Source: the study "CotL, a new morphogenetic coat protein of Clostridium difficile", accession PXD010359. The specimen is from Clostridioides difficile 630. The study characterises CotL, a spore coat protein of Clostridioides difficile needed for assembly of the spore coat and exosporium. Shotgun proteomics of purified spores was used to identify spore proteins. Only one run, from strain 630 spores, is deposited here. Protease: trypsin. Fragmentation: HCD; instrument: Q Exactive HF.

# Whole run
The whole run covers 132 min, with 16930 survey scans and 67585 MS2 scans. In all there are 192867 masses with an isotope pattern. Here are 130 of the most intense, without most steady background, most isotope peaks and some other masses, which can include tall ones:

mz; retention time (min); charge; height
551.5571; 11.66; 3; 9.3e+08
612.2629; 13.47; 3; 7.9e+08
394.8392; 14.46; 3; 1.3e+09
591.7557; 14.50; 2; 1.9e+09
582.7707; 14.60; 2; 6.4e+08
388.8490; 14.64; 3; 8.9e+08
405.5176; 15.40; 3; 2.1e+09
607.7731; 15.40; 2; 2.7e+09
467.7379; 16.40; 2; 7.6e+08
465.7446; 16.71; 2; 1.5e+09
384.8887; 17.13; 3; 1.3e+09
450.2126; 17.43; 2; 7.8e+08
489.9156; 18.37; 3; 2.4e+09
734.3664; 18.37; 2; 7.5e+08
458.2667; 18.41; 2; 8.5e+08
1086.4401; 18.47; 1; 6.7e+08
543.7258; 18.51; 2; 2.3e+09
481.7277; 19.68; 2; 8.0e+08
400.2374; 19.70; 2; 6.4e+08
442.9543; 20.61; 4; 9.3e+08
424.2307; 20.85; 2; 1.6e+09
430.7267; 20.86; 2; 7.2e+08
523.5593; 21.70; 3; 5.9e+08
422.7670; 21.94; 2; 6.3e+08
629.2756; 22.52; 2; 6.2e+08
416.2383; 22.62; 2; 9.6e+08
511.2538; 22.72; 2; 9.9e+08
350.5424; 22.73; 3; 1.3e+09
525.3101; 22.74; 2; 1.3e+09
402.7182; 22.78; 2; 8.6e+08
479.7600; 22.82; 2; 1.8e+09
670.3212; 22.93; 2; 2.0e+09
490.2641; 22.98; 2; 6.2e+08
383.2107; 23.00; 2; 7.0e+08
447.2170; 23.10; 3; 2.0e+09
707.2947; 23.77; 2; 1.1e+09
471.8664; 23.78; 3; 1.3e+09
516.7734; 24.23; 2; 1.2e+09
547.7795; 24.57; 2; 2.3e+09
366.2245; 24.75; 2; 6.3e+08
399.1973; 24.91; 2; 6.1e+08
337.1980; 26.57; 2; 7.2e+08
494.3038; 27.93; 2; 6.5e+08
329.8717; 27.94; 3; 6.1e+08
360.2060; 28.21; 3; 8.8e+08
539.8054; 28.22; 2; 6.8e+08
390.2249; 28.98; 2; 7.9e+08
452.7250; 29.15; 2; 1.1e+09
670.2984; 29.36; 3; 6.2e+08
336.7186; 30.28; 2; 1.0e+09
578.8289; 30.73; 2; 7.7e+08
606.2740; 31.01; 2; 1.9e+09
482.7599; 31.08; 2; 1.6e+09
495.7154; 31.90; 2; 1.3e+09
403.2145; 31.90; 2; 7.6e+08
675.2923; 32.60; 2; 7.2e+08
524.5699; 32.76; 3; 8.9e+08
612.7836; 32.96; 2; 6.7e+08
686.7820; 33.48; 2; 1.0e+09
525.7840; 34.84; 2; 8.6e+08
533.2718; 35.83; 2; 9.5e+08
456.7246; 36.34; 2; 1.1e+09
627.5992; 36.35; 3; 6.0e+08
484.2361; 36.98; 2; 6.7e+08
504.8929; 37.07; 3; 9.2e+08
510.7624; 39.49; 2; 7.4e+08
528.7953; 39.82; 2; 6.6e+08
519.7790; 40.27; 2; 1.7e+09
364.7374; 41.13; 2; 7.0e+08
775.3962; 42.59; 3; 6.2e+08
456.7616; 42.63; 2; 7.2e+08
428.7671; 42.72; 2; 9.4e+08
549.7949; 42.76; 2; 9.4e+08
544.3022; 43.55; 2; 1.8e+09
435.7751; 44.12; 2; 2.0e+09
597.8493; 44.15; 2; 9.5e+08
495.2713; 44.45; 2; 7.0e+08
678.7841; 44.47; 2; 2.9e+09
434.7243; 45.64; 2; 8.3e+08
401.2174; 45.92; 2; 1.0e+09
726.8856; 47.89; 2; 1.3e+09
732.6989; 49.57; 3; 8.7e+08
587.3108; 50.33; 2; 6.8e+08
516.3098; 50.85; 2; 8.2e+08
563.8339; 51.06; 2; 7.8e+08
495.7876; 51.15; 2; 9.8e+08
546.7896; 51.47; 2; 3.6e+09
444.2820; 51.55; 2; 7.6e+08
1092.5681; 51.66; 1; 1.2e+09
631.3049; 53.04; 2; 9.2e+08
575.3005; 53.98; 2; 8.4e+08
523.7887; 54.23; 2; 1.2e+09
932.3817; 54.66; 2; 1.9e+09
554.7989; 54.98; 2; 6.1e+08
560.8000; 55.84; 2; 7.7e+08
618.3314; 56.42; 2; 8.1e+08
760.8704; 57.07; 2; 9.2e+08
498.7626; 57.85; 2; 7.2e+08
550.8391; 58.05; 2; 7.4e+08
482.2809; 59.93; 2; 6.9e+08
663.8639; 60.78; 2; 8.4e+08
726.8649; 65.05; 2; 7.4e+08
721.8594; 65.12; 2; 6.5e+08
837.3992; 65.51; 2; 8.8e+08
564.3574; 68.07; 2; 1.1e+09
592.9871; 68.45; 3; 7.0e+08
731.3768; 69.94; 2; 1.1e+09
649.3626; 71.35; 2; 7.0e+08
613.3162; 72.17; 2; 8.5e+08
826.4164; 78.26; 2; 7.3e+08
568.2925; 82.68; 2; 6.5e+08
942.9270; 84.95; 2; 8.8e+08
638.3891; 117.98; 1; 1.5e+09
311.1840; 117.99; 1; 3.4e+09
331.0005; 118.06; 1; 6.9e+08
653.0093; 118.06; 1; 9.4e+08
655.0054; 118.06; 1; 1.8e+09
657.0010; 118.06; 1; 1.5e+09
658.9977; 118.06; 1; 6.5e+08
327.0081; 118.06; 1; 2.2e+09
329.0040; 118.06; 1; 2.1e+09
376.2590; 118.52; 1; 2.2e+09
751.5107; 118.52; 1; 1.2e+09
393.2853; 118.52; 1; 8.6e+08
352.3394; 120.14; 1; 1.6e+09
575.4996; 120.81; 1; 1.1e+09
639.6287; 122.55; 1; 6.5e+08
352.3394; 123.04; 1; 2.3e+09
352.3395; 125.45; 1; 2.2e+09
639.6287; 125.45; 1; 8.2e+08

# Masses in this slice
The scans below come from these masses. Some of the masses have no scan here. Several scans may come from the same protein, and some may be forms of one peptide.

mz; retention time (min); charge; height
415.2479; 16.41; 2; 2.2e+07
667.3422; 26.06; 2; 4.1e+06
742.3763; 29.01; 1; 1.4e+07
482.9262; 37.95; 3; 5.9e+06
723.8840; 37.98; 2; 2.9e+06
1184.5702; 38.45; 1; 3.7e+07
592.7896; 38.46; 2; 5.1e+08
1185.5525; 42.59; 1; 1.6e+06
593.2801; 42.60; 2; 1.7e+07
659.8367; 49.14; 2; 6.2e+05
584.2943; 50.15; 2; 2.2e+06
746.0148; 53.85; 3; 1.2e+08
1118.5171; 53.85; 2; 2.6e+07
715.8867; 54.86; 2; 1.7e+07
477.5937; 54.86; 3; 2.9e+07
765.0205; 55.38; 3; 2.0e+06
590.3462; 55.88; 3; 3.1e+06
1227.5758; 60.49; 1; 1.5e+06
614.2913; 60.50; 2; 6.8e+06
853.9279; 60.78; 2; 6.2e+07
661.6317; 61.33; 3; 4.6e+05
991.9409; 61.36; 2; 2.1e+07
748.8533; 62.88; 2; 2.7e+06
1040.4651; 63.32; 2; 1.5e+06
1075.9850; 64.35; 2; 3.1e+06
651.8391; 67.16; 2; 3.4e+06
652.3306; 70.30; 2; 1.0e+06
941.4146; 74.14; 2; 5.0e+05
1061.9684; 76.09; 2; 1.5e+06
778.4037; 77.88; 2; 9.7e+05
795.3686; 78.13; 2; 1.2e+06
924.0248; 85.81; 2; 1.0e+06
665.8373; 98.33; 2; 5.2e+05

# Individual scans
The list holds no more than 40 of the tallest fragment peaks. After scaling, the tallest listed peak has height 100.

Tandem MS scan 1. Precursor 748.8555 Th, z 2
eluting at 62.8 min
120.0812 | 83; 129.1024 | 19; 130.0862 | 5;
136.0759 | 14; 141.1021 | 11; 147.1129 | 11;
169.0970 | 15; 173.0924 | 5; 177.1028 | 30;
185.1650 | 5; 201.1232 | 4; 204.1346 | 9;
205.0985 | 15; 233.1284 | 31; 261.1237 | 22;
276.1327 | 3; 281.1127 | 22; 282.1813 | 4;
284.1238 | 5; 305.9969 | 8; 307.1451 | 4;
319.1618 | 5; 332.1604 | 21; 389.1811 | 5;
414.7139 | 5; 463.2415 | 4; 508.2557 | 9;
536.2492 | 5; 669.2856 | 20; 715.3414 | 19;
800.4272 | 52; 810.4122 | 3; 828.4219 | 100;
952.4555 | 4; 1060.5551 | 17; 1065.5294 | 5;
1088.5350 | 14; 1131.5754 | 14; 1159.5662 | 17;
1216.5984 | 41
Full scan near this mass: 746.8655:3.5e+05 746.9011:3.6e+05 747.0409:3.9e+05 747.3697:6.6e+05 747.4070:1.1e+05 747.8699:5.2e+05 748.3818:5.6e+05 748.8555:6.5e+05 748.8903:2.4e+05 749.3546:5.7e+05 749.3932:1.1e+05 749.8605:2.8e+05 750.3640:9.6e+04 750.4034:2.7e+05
Top candidate: RAAEETGLPYAGFD
Assignment confidence: high, 90%
From: (R)-2-hydroxyisocaproyl-CoA dehydratase alpha subunit (hadB, Q5U924)
Annotation: 828.42: b8, 120.08: imm F, 800.43: a8, 1216.60: b12, 233.13: internal-PY-CO, 177.10: internal-GF-CO, 261.12: internal-PY, 281.11: y2, 332.16: internal-PYA, 669.29: y6, 715.34: b7, 1159.57: b11, 205.10: internal-GF, 1131.58: a11, 136.08: imm Y, 1088.54: b10, 414.71: b8++, 389.18: internal-PYAG, 536.25: b10-NH3++, 463.24: b9++, 810.41: b8-H2O, 276.13: internal-AGF

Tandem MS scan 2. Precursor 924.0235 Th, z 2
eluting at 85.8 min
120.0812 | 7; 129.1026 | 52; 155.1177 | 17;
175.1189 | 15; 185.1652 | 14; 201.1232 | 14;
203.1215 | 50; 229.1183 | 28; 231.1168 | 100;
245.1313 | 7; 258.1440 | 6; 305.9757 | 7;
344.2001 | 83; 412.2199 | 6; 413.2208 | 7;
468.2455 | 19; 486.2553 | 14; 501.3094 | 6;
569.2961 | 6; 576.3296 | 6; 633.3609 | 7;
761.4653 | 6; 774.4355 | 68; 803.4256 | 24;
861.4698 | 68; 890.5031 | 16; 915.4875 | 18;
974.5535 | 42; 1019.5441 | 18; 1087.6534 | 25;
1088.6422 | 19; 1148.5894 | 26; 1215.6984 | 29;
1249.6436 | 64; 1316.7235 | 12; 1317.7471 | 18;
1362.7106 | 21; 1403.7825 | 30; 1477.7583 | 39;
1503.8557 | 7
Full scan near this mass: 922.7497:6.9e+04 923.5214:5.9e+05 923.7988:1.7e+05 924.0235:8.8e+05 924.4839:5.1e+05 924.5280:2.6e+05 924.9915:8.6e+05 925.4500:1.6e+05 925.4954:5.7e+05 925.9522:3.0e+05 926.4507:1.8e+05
Top candidate: VMLVSTGALLSPTSTLQK at M+1
Assignment confidence: very high, 99%
From: Stage V sporulation protein AD (spoVAD, Q189X1)
Annotation: 231.12: b2, 344.20: b3, 774.44: y7, 861.47: y8, 129.10: y1-H2O, 203.12: a2, 974.55: y9, 1403.78: y14, 1215.70: y12, 1087.65: y10, 201.12: internal-LS, 245.13: internal-ML, 258.14: y2-NH3, 576.33: y5

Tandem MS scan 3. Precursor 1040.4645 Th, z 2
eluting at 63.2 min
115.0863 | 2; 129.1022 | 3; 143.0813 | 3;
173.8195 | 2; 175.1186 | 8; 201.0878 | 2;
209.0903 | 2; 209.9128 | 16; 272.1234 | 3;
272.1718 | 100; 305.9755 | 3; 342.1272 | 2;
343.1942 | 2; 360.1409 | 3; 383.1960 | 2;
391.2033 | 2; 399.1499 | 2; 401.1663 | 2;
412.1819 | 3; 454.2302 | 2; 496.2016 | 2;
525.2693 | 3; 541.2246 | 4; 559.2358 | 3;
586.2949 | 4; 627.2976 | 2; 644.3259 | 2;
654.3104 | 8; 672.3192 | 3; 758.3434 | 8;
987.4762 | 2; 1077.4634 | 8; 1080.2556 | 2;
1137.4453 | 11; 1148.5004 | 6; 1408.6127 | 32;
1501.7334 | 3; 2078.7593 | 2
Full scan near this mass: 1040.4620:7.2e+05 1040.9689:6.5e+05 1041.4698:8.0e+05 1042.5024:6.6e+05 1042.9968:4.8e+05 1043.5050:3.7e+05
Top candidate: AAEETGLPYAGFDGDQADPR
Assignment confidence: very high, 99%
From: (R)-2-hydroxyisocaproyl-CoA dehydratase alpha subunit (hadB, Q5U924)
Annotation: 272.17: y2, 1408.61: y13, 1077.46: y10, 758.34: y7, 175.12: y1, 654.31: b7-H2O, 1148.50: y11, 541.22: b6-H2O, 586.29: y5, 672.32: b7, 272.12: b3, 559.24: b6, 412.18: internal-QADP, 143.08: b2, 360.14: internal-EET, 644.33: a7, 342.13: internal-EET-H2O, 201.09: internal-AE, 115.09: a2, 401.17: b4

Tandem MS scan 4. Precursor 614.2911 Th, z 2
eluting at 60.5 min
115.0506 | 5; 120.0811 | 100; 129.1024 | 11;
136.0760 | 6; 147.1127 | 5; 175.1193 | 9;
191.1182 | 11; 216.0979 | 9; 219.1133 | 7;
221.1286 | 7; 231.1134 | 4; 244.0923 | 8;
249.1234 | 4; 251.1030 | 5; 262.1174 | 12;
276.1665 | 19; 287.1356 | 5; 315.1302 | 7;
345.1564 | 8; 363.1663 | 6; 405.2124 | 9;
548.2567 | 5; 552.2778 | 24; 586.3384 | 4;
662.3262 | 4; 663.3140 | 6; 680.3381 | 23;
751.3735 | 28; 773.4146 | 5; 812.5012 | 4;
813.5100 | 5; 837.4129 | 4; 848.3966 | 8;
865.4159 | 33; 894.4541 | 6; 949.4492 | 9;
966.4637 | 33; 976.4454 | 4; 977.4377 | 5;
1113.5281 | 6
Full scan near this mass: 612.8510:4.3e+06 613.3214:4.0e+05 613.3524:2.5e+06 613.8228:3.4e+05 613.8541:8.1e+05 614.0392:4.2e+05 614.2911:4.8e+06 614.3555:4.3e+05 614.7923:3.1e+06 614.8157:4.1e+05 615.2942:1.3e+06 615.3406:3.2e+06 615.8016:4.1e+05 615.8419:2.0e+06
Top candidate: [Carbamyl]-AFTNAQFETR
Assignment confidence: high, 90%
From: (R)-2-hydroxyisocaproyl-CoA dehydratase alpha subunit (hadB, Q5U924)
Annotation: 120.08: imm F, 966.46: y8, 865.42: y7, 751.37: y6, 552.28: y4, 680.34: y5, 276.17: y2, 262.12: b2, 175.12: y1, 216.10: internal-TN, 949.45: y8-NH3, 405.21: y3, 848.40: y7-NH3, 345.16: b3-H2O, 221.13: internal-FT-CO, 1113.53: y9, 663.31: y5-NH3, 363.17: b3, 287.14: internal-TNA, 115.05: b1, 249.12: internal-FT, 662.33: y5-H2O, 231.11: internal-FT-H2O

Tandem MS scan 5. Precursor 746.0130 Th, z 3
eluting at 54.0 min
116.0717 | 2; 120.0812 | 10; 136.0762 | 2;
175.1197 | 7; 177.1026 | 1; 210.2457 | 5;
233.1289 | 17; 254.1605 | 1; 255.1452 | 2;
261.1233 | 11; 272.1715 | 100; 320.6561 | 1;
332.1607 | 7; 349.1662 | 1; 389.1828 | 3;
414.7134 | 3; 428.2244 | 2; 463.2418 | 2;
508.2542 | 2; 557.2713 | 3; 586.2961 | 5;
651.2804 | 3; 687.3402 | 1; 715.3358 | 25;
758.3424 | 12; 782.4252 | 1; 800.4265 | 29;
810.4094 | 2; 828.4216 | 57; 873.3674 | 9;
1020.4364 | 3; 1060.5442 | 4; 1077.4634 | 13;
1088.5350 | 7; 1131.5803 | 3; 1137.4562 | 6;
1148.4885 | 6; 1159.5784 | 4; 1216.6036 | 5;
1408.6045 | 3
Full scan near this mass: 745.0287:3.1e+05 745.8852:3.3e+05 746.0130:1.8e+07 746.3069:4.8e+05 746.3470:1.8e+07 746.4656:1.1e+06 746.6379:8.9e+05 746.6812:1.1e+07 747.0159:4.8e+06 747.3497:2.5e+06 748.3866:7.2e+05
Against scan 3, the neutral mass is about 156.10 Da heavier. Recurring here: that scan's y1, y2, y5, y7, y10, y11 and y13. Moved by the same mass: scan 3's b3 to 428.22 (b4 here), b4 to 557.27 (b5 here), b6 to 715.34 (b7 here), b7 to 828.42 (b8 here).
Top candidate: RAAEETGLPYAGFDGDQADPR
Assignment confidence: very high, 99%
From: (R)-2-hydroxyisocaproyl-CoA dehydratase alpha subunit (hadB, Q5U924)
Annotation: 272.17: y2, 828.42: b8, 800.43: a8, 715.34: b7, 233.13: internal-PY-CO, 1077.46: y10, 758.34: y7, 261.12: internal-PY, 120.08: imm F, 873.37: y8, 1088.54: b10, 175.12: y1, 332.16: internal-PYA, 1148.49: y11, 586.30: y5, 1216.60: b12, 1060.54: a10, 1159.58: b11, 389.18: internal-PYAG, 651.28: internal-PYAGFD, 1408.60: y13, 557.27: b5, 1131.58: a11, 1020.44: y9, 414.71: b8++, 810.41: b8-H2O, 255.15: y2-NH3, 463.24: b9++, 428.22: b4, 136.08: imm Y, 254.16: y2-H2O, 320.66: b6-H2O++, 349.17: b7-H2O++, 687.34: a7

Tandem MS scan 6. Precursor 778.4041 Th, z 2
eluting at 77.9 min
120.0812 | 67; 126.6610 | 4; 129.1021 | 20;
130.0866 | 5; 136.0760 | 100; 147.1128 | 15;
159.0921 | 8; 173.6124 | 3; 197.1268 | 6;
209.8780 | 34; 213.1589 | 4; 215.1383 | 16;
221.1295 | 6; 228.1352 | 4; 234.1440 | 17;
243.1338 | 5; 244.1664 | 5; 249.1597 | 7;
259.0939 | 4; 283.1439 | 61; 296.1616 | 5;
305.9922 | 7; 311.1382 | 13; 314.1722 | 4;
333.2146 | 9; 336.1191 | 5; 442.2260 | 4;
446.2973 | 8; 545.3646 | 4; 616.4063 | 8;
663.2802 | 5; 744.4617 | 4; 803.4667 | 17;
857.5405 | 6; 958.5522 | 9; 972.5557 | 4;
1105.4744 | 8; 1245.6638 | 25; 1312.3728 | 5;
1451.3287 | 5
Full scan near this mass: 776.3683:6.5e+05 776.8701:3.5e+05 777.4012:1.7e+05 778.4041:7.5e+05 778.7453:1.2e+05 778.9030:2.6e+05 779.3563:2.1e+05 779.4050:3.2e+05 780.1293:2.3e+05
Top candidate: FYGDTDLQAVLVSK
Assignment confidence: very high, 99%
From: Cell wall protein cwp22 (cwp22, Q183E7)
Annotation: 136.08: imm Y, 120.08: imm F, 283.14: a2, 1245.66: y12, 129.10: y1-H2O, 234.14: y2, 147.11: y1, 311.14: b2, 333.21: y3, 446.30: y4, 616.41: y6, 857.54: y8, 336.12: internal-YGD, 130.09: y1-NH3, 744.46: y7, 213.16: internal-VL, 545.36: y5

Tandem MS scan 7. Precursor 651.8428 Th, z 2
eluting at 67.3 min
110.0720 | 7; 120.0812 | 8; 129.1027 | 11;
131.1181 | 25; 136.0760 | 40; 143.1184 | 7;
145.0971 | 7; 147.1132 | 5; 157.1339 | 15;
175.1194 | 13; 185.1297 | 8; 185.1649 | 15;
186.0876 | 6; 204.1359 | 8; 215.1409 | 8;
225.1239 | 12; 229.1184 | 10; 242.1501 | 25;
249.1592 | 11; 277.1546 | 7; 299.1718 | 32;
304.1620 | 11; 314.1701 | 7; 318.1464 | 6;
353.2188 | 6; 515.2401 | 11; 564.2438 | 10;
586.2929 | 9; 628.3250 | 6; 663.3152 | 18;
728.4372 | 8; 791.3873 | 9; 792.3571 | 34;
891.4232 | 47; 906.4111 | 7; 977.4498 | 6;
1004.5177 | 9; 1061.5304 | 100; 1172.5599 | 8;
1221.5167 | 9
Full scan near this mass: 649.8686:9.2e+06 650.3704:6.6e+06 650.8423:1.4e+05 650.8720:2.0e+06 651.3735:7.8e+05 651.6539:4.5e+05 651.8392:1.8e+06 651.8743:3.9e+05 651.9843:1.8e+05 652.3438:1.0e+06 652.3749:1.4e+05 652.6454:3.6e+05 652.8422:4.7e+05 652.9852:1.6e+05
Top candidate: IQGLVEVMEER
Assignment confidence: very high, 99%
From: (R)-2-hydroxyisocaproyl-CoA dehydratase alpha subunit (hadB, Q5U924)
Annotation: 1061.53: y9, 891.42: y7, 792.36: y6, 299.17: b3, 242.15: b2, 663.32: y5, 175.12: y1, 225.12: b2-NH3, 304.16: y2, 564.24: y4, 229.12: internal-VE, 1004.52: y8, 586.29: y10-H2O++, 1172.56: y10-NH3, 186.09: internal-QG

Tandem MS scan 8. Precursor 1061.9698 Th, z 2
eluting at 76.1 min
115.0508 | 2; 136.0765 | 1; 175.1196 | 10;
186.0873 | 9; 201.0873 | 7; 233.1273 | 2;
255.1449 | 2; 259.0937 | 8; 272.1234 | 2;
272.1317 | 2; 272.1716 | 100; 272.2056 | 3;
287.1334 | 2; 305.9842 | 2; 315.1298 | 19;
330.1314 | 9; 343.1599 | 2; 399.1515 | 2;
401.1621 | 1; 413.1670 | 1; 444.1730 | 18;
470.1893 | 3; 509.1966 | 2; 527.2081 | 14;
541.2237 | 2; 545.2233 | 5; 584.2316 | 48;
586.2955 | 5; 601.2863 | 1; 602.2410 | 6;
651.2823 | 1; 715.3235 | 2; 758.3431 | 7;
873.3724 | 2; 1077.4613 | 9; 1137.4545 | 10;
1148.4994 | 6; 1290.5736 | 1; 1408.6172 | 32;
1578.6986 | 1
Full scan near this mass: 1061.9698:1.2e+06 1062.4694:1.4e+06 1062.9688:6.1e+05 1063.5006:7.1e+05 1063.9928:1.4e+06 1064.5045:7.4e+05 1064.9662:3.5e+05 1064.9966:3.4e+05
Relative to scan 3, the neutral mass is about 43.01 Da heavier. The peaks in common include that scan's y1, y2, y5, y7, y10, y11 and y13. Moved by the same mass: scan 3's b2 to 186.09, b3 to 315.13, b4 to 444.17, b6 to 602.24, b7 to 715.32.
Top candidate: [Carbamyl]-AAEETGLPYAGFDGDQADPR
Assignment confidence: high, 90%
From: (R)-2-hydroxyisocaproyl-CoA dehydratase alpha subunit (hadB, Q5U924)
Annotation: 272.17: y2, 584.23: b6-H2O, 1408.62: y13, 315.13: b3, 444.17: b4, 527.21: b5-H2O, 175.12: y1, 1077.46: y10, 330.13: internal-AEE, 186.09: b2, 259.09: internal-EE, 758.34: y7, 201.09: internal-AE, 602.24: b6, 1148.50: y11, 586.30: y5, 545.22: b5, 873.37: y8, 115.05: b1, 287.13: a3, 715.32: b7, 255.14: y2-NH3, 651.28: internal-PYAGFD, 136.08: imm Y

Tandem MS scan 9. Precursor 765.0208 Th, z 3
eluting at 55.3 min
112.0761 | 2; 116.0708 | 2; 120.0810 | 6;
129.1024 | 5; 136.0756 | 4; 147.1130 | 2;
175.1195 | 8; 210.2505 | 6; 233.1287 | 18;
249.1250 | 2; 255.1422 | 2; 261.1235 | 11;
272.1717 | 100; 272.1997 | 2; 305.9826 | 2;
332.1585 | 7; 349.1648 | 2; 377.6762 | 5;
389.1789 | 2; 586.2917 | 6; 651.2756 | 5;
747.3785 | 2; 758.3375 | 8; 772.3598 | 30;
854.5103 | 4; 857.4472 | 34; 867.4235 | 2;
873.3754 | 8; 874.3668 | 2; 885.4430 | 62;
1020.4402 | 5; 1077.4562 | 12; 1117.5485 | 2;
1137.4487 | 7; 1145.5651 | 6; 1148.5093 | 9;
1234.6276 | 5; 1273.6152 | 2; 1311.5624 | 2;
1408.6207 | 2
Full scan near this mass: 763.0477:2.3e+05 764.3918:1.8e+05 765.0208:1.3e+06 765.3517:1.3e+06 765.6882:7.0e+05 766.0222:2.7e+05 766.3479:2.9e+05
Relative to scan 5, this peptide measures about 57.02 Da heavier. Shared peaks include that scan's y2, y5, y7, y8, y9, y10, y11 and y13. Moved by the same mass: scan 5's b7 to 772.36, b8 to 885.44, b10 to 1145.57, b12 to 1273.62.
Top candidate: [Carbamidomethyl]-RAAEETGLPYAGFDGDQADPR
Assignment confidence: low, 60%
Also possible: something unlisted (low, 40%)
From: (R)-2-hydroxyisocaproyl-CoA dehydratase alpha subunit (hadB, Q5U924), if the peptide is right
Annotation: 272.17: y2, 885.44: b8, 857.45: a8, 772.36: b7, 233.13: internal-PY-CO, 1077.46: y10, 261.12: internal-PY, 1148.51: y11, 758.34: y7, 175.12: y1, 873.38: y8, 332.16: internal-PYA, 120.08: imm F, 586.29: y5, 1145.57: b10, 1020.44: y9, 651.28: internal-PYAGFD, 377.68: b7-H2O++, 136.08: imm Y, 349.16: b6-H2O++, 1408.62: y13, 1273.62: b12, 1311.56: y12, 867.42: b8-H2O, 255.14: y2-NH3

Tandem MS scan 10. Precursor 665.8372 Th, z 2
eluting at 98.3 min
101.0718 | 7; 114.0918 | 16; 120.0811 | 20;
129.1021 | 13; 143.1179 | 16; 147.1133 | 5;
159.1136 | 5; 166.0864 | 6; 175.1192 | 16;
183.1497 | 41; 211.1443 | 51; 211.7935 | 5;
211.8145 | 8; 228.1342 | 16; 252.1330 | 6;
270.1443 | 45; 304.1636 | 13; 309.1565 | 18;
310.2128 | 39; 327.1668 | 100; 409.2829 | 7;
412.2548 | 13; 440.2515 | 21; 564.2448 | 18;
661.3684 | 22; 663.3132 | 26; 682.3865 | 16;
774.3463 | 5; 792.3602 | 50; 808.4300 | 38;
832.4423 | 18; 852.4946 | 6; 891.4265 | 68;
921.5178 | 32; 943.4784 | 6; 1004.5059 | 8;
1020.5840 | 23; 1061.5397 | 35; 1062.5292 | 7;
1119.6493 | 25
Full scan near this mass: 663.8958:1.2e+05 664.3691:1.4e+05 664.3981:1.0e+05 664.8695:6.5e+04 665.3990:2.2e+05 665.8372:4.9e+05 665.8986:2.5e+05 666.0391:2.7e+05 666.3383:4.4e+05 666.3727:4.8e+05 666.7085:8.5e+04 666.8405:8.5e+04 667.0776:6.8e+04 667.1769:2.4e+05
Relative to scan 7, this peptide measures about 27.99 Da heavier. Recurring here: that scan's y1, y2, y4, y5, y6, y7, y8 and y9. Shifted by that mass: scan 7's b2 to 270.14, b3 to 327.17.
Top candidate: [Formyl]-IQGLVEVMEER
Assignment confidence: high, 85%
Also possible: something unlisted (very low, 15%)
From: (R)-2-hydroxyisocaproyl-CoA dehydratase alpha subunit (hadB, Q5U924)
Annotation: 327.17: b3, 891.43: y7, 792.36: y6, 270.14: b2, 1061.54: y9, 663.31: y5, 440.25: b4, 564.24: y4, 309.16: b3-H2O, 114.09: a1, 175.12: y1, 412.25: a4, 304.16: y2, 1004.51: y8, 101.07: imm Q, 252.13: b2-H2O, 774.35: y6-H2O

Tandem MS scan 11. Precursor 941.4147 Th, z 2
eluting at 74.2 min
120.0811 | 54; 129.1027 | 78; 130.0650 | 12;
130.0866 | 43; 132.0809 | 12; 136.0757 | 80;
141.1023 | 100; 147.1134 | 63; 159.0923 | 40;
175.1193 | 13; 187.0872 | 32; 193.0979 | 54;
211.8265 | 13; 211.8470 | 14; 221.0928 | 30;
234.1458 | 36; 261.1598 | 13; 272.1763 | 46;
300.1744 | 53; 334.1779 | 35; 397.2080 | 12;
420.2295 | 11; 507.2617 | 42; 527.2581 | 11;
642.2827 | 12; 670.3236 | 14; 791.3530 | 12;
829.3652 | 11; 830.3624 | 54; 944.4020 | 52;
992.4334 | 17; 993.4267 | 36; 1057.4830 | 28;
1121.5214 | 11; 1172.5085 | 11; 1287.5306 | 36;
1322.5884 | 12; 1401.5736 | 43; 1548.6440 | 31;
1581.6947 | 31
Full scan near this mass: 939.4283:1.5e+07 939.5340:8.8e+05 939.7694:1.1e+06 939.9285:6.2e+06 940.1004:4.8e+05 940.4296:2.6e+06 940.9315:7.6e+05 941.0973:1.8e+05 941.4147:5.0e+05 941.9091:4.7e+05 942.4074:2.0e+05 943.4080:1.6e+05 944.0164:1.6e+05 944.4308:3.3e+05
Top candidate: GYIFNDDLNC[Carbamidomethyl]YSC[Carbamidomethyl]IK
Assignment confidence: very high, 99%
From: DUF2087 domain-containing protein (CD630_30260, Q184L5)
Annotation: 136.08: imm Y, 129.10: y1-H2O, 147.11: y1, 193.10: a2, 830.36: y6, 120.08: imm F, 944.40: y7, 130.09: y1-NH3, 1401.57: y11, 507.26: y4, 1287.53: y10, 334.18: b3, 1548.64: y12, 221.09: b2, 1057.48: y8, 670.32: y5, 261.16: internal-IF, 1172.51: y9, 420.23: y3

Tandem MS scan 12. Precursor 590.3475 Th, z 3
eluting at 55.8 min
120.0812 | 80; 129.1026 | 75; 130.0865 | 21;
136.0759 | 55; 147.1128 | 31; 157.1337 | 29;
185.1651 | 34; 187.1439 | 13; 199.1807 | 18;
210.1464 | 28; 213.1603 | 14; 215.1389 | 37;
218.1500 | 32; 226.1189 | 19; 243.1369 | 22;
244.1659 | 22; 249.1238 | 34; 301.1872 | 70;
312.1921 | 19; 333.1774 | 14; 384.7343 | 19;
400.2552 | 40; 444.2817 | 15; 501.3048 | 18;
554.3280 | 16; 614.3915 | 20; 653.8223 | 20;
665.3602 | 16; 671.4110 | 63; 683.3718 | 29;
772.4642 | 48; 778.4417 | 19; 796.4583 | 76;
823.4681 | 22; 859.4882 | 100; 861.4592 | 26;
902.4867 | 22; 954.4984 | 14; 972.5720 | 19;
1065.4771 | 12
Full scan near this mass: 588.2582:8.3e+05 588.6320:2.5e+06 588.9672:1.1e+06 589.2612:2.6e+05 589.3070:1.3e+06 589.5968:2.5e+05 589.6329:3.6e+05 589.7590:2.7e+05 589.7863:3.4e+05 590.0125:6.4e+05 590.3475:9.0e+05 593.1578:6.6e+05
Top candidate: LENKPTIISTGTIVGPK at M+1
Assignment confidence: very high, 99%
From: Stage V sporulation protein AD (spoVAD, Q189X1)
Annotation: 859.49: y9, 796.46: b7, 129.10: y1-H2O, 301.19: y3, 671.41: y7, 772.46: y8, 400.26: y4, 215.14: a2, 185.17: internal-IV-CO, 147.11: y1, 683.37: b6, 243.14: b2, 244.17: y2, 130.09: y1-NH3, 614.39: y6, 972.57: y10, 312.19: internal-PTI, 778.44: b7-H2O, 665.36: b6-H2O, 213.16: internal-IV

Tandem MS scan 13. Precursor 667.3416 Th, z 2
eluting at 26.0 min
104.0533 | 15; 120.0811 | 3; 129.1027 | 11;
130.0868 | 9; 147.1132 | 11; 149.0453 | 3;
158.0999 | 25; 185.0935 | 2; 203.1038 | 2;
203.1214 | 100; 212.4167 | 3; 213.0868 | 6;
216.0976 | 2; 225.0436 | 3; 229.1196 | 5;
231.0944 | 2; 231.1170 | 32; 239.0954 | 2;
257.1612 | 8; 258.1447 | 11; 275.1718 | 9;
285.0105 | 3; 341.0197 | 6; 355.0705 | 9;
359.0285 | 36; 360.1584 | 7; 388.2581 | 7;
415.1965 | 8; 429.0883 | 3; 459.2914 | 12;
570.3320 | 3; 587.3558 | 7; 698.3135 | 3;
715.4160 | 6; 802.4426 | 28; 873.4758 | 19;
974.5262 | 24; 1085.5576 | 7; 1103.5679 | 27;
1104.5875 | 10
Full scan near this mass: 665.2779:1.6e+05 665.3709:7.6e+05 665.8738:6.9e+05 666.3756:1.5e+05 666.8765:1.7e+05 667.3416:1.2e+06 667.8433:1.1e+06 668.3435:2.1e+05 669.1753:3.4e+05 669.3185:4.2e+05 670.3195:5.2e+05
Top candidate: MVETASQQAIQK
Assignment confidence: very high, 99%
From: Stage V sporulation protein AD (spoVAD, Q189X1)
Annotation: 203.12: a2, 231.12: b2, 802.44: y7, 1103.57: y10, 974.53: y9, 873.48: y8, 104.05: imm M, 459.29: y4, 129.10: y1-H2O, 258.14: y2-NH3, 147.11: y1, 275.17: y2, 130.09: y1-NH3, 257.16: y2-H2O, 415.20: internal-ASQQ, 360.16: b3, 388.26: y3, 587.36: y5, 1085.56: y10-H2O, 715.42: y6, 229.12: internal-VE, 570.33: y5-NH3, 216.10: internal-SQ

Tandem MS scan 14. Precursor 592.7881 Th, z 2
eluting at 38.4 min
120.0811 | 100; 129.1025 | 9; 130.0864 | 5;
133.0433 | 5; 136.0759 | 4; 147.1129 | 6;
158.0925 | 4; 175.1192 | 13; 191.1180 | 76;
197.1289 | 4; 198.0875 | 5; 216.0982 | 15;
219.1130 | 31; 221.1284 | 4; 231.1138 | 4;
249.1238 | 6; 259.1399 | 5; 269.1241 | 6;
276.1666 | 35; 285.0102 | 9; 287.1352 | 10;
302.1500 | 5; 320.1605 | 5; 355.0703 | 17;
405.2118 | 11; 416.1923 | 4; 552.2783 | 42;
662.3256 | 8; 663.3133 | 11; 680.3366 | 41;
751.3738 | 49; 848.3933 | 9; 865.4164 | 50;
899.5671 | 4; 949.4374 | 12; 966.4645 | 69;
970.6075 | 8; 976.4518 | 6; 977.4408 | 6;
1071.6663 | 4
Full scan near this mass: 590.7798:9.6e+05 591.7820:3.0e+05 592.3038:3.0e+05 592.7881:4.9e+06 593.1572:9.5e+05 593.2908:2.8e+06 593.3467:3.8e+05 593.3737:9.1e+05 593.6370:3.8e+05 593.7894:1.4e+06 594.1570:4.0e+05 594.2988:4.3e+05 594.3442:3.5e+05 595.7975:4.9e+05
Relative to scan 4, this peptide measures about 43.01 Da lighter. Shared peaks include that scan's y1, y2, y3, y4, y5, y6, y7 and y8. Shifted by that mass: that scan's b2 to 219.11, b3 to 320.16.
Top candidate: AFTNAQFETR
Assignment confidence: very high, 99%
From: (R)-2-hydroxyisocaproyl-CoA dehydratase alpha subunit (hadB, Q5U924)
Annotation: 120.08: imm F, 191.12: a2, 966.46: y8, 865.42: y7, 751.37: y6, 552.28: y4, 680.34: y5, 276.17: y2, 219.11: b2, 216.10: internal-TN, 175.12: y1, 949.44: y8-NH3, 405.21: y3, 663.31: y5-NH3, 287.14: internal-TNA, 848.39: y7-NH3, 662.33: y5-H2O, 269.12: internal-TNA-H2O, 249.12: internal-FT, 320.16: b3, 302.15: b3-H2O, 198.09: internal-TN-H2O, 259.14: y2-NH3, 158.09: y1-NH3, 231.11: internal-FT-H2O, 221.13: internal-FT-CO, 416.19: b4-H2O

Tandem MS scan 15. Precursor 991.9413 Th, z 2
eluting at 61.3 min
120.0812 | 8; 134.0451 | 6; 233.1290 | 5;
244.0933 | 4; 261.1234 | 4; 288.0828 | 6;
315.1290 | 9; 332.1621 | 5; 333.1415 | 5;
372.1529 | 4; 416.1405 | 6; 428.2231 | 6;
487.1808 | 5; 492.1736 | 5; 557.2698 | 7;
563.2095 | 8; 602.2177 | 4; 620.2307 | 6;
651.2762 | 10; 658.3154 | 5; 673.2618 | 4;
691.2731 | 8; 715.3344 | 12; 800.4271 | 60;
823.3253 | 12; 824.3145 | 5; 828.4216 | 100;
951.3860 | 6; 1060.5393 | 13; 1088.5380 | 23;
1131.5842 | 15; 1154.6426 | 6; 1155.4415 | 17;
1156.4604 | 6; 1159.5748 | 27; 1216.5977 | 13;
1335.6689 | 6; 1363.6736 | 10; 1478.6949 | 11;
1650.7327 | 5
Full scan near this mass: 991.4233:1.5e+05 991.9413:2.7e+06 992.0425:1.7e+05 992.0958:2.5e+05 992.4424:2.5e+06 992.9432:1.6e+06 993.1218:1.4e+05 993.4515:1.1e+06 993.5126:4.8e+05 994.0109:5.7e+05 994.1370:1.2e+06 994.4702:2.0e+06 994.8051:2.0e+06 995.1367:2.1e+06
Against scan 5, this peptide measures about 253.15 Da lighter. The peaks in common include that scan's b4, b5, b7, b8, b10, b11 and b12. Shifted by that mass: scan 5's y5 to 333.14 (y3 here), y10 to 824.31 (y8 here).
Top candidate: RAAEETGLPYAGFDGDQAD
Assignment confidence: very high, 99%
From: (R)-2-hydroxyisocaproyl-CoA dehydratase alpha subunit (hadB, Q5U924)
Annotation: 828.42: b8, 800.43: a8, 1159.57: b11, 1088.54: b10, 1131.58: a11, 1216.60: b12, 1060.54: a10, 715.33: b7, 1478.69: b14, 651.28: internal-PYAGFD, 1363.67: b13, 315.13: y3-H2O, 120.08: imm F, 557.27: b5, 1335.67: a13, 428.22: b4, 416.14: internal-DGDQ, 288.08: internal-DGD, 134.05: y1, 824.31: y8, 332.16: internal-PYA, 1650.73: b16, 487.18: y5-H2O, 233.13: internal-PY-CO, 333.14: y3, 658.32: b6, 244.09: internal-DQ, 261.12: internal-PY, 372.15: internal-GDQA

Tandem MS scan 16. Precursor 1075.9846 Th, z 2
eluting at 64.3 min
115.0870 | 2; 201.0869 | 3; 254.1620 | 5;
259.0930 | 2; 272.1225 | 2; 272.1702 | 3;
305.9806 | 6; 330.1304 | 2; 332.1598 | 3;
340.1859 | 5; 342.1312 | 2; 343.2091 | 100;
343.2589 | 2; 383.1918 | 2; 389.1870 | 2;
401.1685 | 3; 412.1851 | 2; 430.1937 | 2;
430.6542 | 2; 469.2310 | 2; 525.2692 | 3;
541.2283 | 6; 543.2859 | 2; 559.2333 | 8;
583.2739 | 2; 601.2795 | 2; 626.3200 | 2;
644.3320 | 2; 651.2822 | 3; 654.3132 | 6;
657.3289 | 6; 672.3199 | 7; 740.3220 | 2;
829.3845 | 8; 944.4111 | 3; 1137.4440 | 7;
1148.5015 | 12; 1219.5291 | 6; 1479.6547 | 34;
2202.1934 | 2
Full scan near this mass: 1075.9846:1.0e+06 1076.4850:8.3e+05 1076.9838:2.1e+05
Compared with scan 3, this peptide measures about 71.04 Da heavier. Recurring here: that scan's b3, b4, b6 and b7. Moved by the same mass: scan 3's y2 to 343.21 (y3 here), y5 to 657.33 (y6 here), y7 to 829.38 (y8 here), y10 to 1148.50 (y11 here), y11 to 1219.53 (y12 here).
Top candidate: AAEETGLPYAGFDGDQADPRA
Assignment confidence: very high, 99%
From: (R)-2-hydroxyisocaproyl-CoA dehydratase alpha subunit (hadB, Q5U924)
Annotation: 343.21: y3, 1479.65: y14, 1148.50: y11, 559.23: b6, 829.38: y8, 672.32: b7, 1219.53: y12, 654.31: b7-H2O, 657.33: y6, 541.23: b6-H2O, 254.16: internal-PR, 944.41: y9, 201.09: internal-AE, 651.28: internal-PYAGFD, 401.17: b4, 332.16: internal-PYA, 330.13: internal-AEE, 272.12: b3, 412.19: internal-QADP, 115.09: a2, 740.32: y14++, 259.09: internal-EE

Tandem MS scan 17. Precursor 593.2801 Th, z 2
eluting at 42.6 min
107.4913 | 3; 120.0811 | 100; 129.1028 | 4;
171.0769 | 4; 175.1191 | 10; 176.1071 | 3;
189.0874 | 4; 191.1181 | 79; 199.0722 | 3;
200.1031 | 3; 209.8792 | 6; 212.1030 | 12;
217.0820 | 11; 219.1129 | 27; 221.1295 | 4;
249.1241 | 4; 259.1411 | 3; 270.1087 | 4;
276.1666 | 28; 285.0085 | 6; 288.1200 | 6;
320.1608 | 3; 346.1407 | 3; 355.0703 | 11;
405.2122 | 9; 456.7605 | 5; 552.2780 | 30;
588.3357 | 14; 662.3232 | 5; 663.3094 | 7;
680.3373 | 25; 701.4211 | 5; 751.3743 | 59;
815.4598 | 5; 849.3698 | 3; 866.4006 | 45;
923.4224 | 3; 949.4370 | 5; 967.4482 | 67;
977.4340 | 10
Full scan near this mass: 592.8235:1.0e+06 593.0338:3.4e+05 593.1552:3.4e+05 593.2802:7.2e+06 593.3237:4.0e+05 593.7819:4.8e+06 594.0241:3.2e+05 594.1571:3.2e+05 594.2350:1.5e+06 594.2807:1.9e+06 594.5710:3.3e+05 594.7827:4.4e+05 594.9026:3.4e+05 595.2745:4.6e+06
Compared with scan 14, this peptide measures about 0.98 Da heavier. The peaks in common include scan 14's b2, b3, y1, y2, y3, y4, y5 and y6. Moved by the same mass: that scan's y7 to 866.40, y8 to 967.45.
Top candidate: AFTN[Deamidated]AQFETR
Assignment confidence: very high, 99%
From: (R)-2-hydroxyisocaproyl-CoA dehydratase alpha subunit (hadB, Q5U924)
Annotation: 120.08: imm F, 191.12: a2, 967.45: y8, 751.37: y6, 866.40: y7, 552.28: y4, 276.17: y2, 219.11: b2, 680.34: y5, 217.08: internal-TN[Deamidated], 175.12: y1, 405.21: y3, 663.31: y5-NH3, 288.12: internal-TN[Deamidated]A, 949.44: y8-H2O, 662.32: y5-H2O, 189.09: internal-TN[Deamidated]-CO, 270.11: internal-TN[Deamidated]A-H2O, 221.13: internal-FT-CO, 249.12: internal-FT, 200.10: internal-AQ, 199.07: internal-TN[Deamidated]-H2O, 849.37: y7-NH3, 259.14: y2-NH3, 320.16: b3

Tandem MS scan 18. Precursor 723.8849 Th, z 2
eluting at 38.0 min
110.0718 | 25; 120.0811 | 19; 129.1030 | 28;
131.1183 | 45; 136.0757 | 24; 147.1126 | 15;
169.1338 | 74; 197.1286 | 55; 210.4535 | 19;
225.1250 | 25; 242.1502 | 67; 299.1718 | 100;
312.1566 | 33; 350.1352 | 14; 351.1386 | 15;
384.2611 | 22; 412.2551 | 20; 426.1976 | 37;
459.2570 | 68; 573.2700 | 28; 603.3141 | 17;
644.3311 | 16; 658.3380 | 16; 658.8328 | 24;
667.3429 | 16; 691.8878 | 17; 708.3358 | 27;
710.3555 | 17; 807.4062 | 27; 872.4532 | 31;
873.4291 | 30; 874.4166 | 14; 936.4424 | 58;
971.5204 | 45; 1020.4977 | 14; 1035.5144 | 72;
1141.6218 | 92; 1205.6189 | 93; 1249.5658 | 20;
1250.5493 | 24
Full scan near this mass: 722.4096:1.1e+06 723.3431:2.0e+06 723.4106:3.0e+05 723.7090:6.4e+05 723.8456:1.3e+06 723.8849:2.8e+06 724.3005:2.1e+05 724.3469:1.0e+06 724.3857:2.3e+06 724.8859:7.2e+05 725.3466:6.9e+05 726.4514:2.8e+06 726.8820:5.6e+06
Relative to scan 7, this peptide measures about 144.08 Da heavier. Shared peaks include scan 7's b2 and b3. Shifted by that mass: scan 7's y4 to 708.34 (y5 here), y5 to 807.41 (y6 here), y6 to 936.44 (y7 here), y7 to 1035.51 (y8 here), y9 to 1205.62 (y10 here).
Top candidate: IQGLVEVM[Oxidation]EERK
Assignment confidence: very high, 99%
From: (R)-2-hydroxyisocaproyl-CoA dehydratase alpha subunit (hadB, Q5U924)
Annotation: 299.17: b3, 1205.62: y10, 1141.62: y10-CH4SO, 1035.51: y8, 242.15: b2, 936.44: y7, 971.52: y8-CH4SO, 872.45: y7-CH4SO, 129.10: y1-H2O, 807.41: y6, 708.34: y5, 225.13: b2-NH3, 658.83: y11-NH3++, 384.26: a4, 412.26: b4, 603.31: y10++, 691.89: prec-CH4SO++, 667.34: y11++, 658.34: y11-H2O++, 147.11: y1

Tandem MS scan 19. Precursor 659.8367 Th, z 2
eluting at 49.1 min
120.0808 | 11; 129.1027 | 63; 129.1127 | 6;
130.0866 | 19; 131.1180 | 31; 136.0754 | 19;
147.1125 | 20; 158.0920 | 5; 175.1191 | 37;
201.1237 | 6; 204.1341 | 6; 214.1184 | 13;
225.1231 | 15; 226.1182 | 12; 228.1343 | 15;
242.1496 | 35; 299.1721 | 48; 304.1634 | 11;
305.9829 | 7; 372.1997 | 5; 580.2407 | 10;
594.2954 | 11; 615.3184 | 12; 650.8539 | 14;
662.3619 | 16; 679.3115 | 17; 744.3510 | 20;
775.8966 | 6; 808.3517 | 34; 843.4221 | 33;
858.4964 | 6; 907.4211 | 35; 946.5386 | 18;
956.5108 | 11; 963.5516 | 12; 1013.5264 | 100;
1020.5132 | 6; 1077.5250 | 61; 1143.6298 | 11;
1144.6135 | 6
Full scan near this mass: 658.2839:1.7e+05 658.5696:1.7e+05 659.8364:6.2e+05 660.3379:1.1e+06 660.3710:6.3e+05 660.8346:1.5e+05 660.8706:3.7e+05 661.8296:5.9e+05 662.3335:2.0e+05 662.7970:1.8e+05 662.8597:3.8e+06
Against scan 7, the neutral mass is about 15.99 Da heavier. Shared peaks include that scan's b2, b3, y1 and y2. Moved by the same mass: that scan's y4 to 580.24, y5 to 679.31, y6 to 808.35, y7 to 907.42, y8 to 1020.51.
Top candidate: IQGLVEVM[Oxidation]EER
Assignment confidence: very high, 99%
From: (R)-2-hydroxyisocaproyl-CoA dehydratase alpha subunit (hadB, Q5U924)
Annotation: 1013.53: y9-CH4SO, 1077.53: y9, 299.17: b3, 175.12: y1, 907.42: y7, 242.15: b2, 808.35: y6, 843.42: y7-CH4SO, 744.35: y6-CH4SO, 679.31: y5, 225.12: b2-NH3, 304.16: y2, 594.30: y10-H2O++, 956.51: y8-CH4SO, 580.24: y4, 129.11: imm R, 1020.51: y8, 158.09: y1-NH3

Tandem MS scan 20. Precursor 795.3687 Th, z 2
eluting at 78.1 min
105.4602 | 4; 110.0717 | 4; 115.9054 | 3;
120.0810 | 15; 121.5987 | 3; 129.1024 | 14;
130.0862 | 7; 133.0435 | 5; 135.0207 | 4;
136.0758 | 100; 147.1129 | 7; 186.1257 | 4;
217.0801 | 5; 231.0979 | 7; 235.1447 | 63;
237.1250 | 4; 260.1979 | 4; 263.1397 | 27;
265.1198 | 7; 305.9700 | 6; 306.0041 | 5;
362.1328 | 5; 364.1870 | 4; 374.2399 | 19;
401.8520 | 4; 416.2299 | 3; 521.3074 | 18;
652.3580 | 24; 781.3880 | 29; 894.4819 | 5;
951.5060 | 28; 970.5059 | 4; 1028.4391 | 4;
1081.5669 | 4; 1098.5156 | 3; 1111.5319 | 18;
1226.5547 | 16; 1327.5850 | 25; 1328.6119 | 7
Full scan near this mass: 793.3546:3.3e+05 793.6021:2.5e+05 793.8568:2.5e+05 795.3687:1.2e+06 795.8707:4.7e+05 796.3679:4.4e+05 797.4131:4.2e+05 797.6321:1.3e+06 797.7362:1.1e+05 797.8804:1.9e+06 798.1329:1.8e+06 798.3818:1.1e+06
Top candidate: VYTDC[Carbamidomethyl]GIEMFNLK
Assignment confidence: very high, 99%
From: Stage V sporulation protein AD (spoVAD, Q189X1)
Annotation: 136.08: imm Y, 235.14: a2, 781.39: y6, 951.51: y8, 263.14: b2, 1327.59: y11, 652.36: y5, 374.24: y3, 521.31: y4, 1111.53: y9, 1226.55: y10, 120.08: imm F, 129.10: y1-H2O, 147.11: y1, 265.12: internal-YT, 130.09: y1-NH3, 133.04: imm C(cam), 217.08: internal-TD, 894.48: y7, 237.13: internal-YT-CO, 364.19: b3, 260.20: y2

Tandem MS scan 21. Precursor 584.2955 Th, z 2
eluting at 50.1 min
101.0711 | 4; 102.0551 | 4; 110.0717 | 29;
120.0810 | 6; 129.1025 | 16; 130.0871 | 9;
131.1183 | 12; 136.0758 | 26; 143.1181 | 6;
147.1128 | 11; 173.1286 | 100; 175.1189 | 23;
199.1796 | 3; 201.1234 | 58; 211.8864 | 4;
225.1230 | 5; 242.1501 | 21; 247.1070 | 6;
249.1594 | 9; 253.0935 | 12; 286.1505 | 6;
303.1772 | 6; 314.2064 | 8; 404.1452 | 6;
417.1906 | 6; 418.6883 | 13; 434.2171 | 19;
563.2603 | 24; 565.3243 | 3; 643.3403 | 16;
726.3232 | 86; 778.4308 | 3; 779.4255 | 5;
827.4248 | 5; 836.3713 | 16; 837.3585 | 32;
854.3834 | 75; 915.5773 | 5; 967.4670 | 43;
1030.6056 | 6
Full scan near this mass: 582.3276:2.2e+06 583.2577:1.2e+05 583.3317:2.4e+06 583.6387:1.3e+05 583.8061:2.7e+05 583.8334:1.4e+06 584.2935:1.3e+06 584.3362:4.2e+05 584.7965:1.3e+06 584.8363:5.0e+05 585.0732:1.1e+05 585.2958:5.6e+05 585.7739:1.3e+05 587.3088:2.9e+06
Top candidate: SLIQYEMQR
Assignment confidence: very high, 99%
From: (R)-2-hydroxyisocaproyl-CoA dehydratase alpha subunit (hadB, Q5U924)
Annotation: 173.13: a2, 726.32: y5, 854.38: y6, 201.12: b2, 967.47: y7, 837.36: y6-NH3, 136.08: imm Y, 563.26: y4, 175.12: y1, 242.15: internal-IQ, 434.22: y3, 836.37: y6-H2O, 418.69: y6-H2O++, 314.21: b3, 417.19: y3-NH3, 303.18: y2, 286.15: y2-NH3, 102.06: imm E, 101.07: imm Q

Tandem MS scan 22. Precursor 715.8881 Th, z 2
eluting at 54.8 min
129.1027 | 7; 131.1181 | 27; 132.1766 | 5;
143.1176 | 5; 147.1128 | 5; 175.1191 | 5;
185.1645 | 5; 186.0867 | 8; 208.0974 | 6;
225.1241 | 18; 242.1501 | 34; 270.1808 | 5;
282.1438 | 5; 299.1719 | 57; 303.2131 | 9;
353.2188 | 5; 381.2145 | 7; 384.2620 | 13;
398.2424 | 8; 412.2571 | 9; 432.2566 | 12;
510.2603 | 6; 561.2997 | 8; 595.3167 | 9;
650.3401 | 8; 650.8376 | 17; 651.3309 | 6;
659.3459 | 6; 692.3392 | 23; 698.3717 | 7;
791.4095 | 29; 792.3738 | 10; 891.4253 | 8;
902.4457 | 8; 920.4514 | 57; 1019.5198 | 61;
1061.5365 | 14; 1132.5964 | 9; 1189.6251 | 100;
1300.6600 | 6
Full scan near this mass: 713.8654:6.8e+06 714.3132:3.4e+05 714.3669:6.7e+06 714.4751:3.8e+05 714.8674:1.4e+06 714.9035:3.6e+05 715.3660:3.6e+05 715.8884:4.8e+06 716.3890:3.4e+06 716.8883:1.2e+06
Relative to scan 18, this peptide measures about 15.99 Da lighter. The peaks in common include that scan's b2, b3, b4 and y1. Moved by the same mass: scan 18's y5 to 692.34, y6 to 791.41, y7 to 920.45, y8 to 1019.52, y10 to 1189.63.
Top candidate: IQGLVEVMEERK
Assignment confidence: very high, 99%
From: (R)-2-hydroxyisocaproyl-CoA dehydratase alpha subunit (hadB, Q5U924)
Annotation: 1189.63: y10, 1019.52: y8, 920.45: y7, 299.17: b3, 242.15: b2, 791.41: y6, 692.34: y5, 225.12: b2-NH3, 650.84: y11-NH3++, 384.26: a4, 432.26: y3, 1132.60: y9, 412.26: b4, 303.21: y2, 595.32: y10++, 650.34: y11-H2O++, 561.30: y4, 186.09: internal-QG, 902.45: y7-H2O, 398.24: internal-QGLV, 129.10: y1-H2O, 510.26: y8++, 659.35: y11++, 1300.66: y11-NH3, 282.14: b3-NH3, 147.11: y1, 270.18: internal-GLV

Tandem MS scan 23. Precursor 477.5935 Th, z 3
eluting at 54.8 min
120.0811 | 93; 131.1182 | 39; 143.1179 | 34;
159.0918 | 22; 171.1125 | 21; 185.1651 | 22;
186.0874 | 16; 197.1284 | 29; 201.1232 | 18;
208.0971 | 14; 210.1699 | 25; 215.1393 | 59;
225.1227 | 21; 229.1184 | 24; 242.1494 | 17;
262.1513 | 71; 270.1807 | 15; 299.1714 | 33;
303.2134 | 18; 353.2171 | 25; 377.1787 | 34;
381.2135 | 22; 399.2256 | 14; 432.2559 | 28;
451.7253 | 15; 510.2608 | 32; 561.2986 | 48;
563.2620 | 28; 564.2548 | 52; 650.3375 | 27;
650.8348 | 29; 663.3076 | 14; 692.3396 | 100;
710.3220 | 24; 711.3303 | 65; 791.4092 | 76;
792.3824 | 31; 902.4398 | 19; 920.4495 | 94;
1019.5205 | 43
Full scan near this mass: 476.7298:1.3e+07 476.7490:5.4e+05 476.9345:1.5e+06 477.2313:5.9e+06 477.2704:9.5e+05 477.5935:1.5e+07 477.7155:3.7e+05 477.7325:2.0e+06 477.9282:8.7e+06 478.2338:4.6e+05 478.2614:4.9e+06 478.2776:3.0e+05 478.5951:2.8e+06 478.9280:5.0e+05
The same neutral mass as scan 22, in a different charge state and at about the same time. The peaks in common include that scan's y2, y3, y4, y5, y6, y7, y8 and y8++.
Top candidate: IQGLVEVMEERK
Assignment confidence: very high, 99%
From: (R)-2-hydroxyisocaproyl-CoA dehydratase alpha subunit (hadB, Q5U924)
Annotation: 692.34: y5, 920.45: y7, 791.41: y6, 561.30: y4, 1019.52: y8, 143.12: internal-GL-CO, 299.17: b3, 510.26: y8++, 650.83: y11-NH3++, 432.26: y3, 650.34: y11-H2O++, 229.12: internal-VE, 171.11: internal-GL, 225.12: b2-NH3, 902.44: y7-H2O, 201.12: internal-VE-CO, 303.21: y2, 242.15: b2, 186.09: internal-QG, 270.18: internal-GLV, 451.73: y7-H2O++, 399.23: internal-GLVE

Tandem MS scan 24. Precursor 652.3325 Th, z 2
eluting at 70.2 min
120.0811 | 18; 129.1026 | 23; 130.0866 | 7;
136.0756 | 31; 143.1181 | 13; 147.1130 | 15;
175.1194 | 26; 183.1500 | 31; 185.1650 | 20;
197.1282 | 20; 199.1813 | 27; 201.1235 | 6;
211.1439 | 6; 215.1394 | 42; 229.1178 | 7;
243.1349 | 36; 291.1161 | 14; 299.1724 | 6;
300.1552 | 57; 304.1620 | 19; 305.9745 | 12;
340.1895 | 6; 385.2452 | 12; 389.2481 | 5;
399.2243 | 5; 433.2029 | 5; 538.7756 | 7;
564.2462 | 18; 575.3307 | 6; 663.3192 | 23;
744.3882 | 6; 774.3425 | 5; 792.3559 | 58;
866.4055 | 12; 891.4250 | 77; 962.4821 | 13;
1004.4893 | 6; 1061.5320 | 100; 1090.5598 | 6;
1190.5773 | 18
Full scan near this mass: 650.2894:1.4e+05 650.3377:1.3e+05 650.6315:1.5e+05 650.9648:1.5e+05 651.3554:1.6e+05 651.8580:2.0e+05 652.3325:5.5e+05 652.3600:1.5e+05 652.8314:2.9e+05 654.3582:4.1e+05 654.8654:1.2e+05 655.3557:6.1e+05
Against scan 7, this peptide measures about 0.98 Da heavier. Recurring here: scan 7's y1, y2, y4, y5, y6, y7 and y9. Shifted by that mass: that scan's b2 to 243.13, b3 to 300.16.
Top candidate: IQ[Deamidated]GLVEVMEER
Assignment confidence: very high, 99%
From: (R)-2-hydroxyisocaproyl-CoA dehydratase alpha subunit (hadB, Q5U924)
Annotation: 1061.53: y9, 891.43: y7, 792.36: y6, 300.16: b3, 215.14: a2, 243.13: b2, 175.12: y1, 663.32: y5, 304.16: y2, 1190.58: y10, 564.25: y4, 229.12: internal-VE, 201.12: internal-VE-CO, 774.34: y6-H2O, 433.20: y3, 399.22: internal-Q[Deamidated]GLV

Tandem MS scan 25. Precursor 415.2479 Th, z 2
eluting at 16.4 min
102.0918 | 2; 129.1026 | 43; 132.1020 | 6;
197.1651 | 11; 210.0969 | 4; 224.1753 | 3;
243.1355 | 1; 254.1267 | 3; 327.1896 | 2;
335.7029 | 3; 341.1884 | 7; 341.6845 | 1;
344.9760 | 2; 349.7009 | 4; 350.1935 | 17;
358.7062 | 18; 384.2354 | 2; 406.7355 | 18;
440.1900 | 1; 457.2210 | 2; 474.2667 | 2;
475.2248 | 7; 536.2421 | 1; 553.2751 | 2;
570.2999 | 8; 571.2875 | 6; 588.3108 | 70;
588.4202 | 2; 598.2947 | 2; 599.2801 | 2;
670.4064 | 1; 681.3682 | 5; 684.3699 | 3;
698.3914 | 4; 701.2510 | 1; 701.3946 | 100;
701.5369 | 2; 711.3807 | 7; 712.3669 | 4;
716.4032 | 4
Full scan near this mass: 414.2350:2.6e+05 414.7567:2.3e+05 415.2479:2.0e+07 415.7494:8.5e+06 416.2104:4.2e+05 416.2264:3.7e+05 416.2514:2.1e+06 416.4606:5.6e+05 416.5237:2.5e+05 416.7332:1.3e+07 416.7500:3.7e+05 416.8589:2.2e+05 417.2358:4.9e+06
Top candidate: KLNRGEI
Assignment confidence: very high, 98%
From: (R)-2-hydroxyisocaproyl-CoA dehydratase alpha subunit (hadB, Q5U924)
Annotation: 701.39: y6, 588.31: y5, 406.74: prec-NH3++, 570.30: y5-H2O, 341.19: b6-NH3++, 132.10: y1, 571.29: y5-NH3, 681.37: b6-NH3, 698.39: b6, 349.70: b6++, 684.37: y6-NH3, 224.18: b2-H2O, 384.24: internal-LNR, 474.27: y4, 243.14: y2-H2O

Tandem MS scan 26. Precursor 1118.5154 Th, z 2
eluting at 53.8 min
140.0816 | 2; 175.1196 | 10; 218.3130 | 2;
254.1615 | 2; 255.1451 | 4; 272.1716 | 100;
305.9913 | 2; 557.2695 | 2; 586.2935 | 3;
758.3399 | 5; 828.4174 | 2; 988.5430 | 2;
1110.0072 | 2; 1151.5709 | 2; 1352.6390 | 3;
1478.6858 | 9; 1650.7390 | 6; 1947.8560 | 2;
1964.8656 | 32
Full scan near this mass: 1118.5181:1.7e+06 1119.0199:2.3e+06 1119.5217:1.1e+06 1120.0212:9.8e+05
The same neutral mass as scan 5, in a different charge state and at about the same time. The peaks in common include that scan's b5, b8, y1, y2, y5 and y7.
Top candidate: RAAEETGLPYAGFDGDQADPR
Assignment confidence: high, 90%
From: (R)-2-hydroxyisocaproyl-CoA dehydratase alpha subunit (hadB, Q5U924)
Annotation: 272.17: y2, 1964.87: b19, 175.12: y1, 1478.69: b14, 1650.74: b16, 758.34: y7, 255.15: y2-NH3, 586.29: y5, 1947.86: b19-NH3, 254.16: y2-H2O, 1110.01: prec-NH3++, 557.27: b5, 828.42: b8

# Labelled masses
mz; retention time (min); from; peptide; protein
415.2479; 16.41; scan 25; KLNRGEI; hadB
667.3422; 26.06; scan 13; MVETASQQAIQK; spoVAD
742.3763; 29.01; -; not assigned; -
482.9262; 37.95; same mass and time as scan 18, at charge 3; IQGLVEVM[Oxidation]EERK; hadB
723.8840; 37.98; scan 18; IQGLVEVM[Oxidation]EERK; hadB
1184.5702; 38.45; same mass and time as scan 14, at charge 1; AFTNAQFETR; hadB
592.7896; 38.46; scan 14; AFTNAQFETR; hadB
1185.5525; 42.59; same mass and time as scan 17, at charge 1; AFTN[Deamidated]AQFETR; hadB
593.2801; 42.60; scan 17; AFTN[Deamidated]AQFETR; hadB
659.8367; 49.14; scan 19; IQGLVEVM[Oxidation]EER; hadB
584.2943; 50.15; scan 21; SLIQYEMQR; hadB
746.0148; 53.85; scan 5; RAAEETGLPYAGFDGDQADPR; hadB
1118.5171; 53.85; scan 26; RAAEETGLPYAGFDGDQADPR; hadB
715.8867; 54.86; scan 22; IQGLVEVMEERK; hadB
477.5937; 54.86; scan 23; IQGLVEVMEERK; hadB
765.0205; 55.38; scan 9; [Carbamidomethyl]-RAAEETGLPYAGFDGDQADPR (uncertain); hadB, if the peptide is right
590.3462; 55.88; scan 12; LENKPTIISTGTIVGPK at M+1; spoVAD
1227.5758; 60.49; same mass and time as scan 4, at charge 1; [Carbamyl]-AFTNAQFETR; hadB
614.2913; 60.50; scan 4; [Carbamyl]-AFTNAQFETR; hadB
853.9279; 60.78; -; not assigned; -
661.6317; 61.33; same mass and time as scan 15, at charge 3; RAAEETGLPYAGFDGDQAD; hadB
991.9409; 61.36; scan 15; RAAEETGLPYAGFDGDQAD; hadB
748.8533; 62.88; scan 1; RAAEETGLPYAGFD; hadB
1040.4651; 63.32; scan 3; AAEETGLPYAGFDGDQADPR; hadB
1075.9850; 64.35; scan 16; AAEETGLPYAGFDGDQADPRA; hadB
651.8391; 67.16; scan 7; IQGLVEVMEER; hadB
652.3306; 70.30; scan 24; IQ[Deamidated]GLVEVMEER; hadB
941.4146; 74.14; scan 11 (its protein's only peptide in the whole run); GYIFNDDLNC[Carbamidomethyl]YSC[Carbamidomethyl]IK; DUF2087 domain-containing protein (Q184L5) (rests on one peptide)
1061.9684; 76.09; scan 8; [Carbamyl]-AAEETGLPYAGFDGDQADPR; hadB
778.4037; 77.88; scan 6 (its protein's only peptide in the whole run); FYGDTDLQAVLVSK; cwp22 (rests on one peptide)
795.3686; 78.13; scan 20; VYTDC[Carbamidomethyl]GIEMFNLK; spoVAD
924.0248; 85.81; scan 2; VMLVSTGALLSPTSTLQK at M+1; spoVAD
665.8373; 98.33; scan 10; [Formyl]-IQGLVEVMEER; hadB

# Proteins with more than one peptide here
- Scans 1, 3, 4, 5, 7, 8, 10, 14, 15, 16, 17, 18, 19, 21, 22, 23, 24, 25 and 26: 10 peptides of (R)-2-hydroxyisocaproyl-CoA dehydratase alpha subunit (hadB, Q5U924). These scans cover residues 350-408 of its 408 residues. Scan 9 may belong here too.
- Scans 2, 12, 13 and 20: 4 peptides of Stage V sporulation protein AD (spoVAD, Q189X1). These scans cover residues 13-29, 60-71, 259-271 and 305-322 of its 337 residues.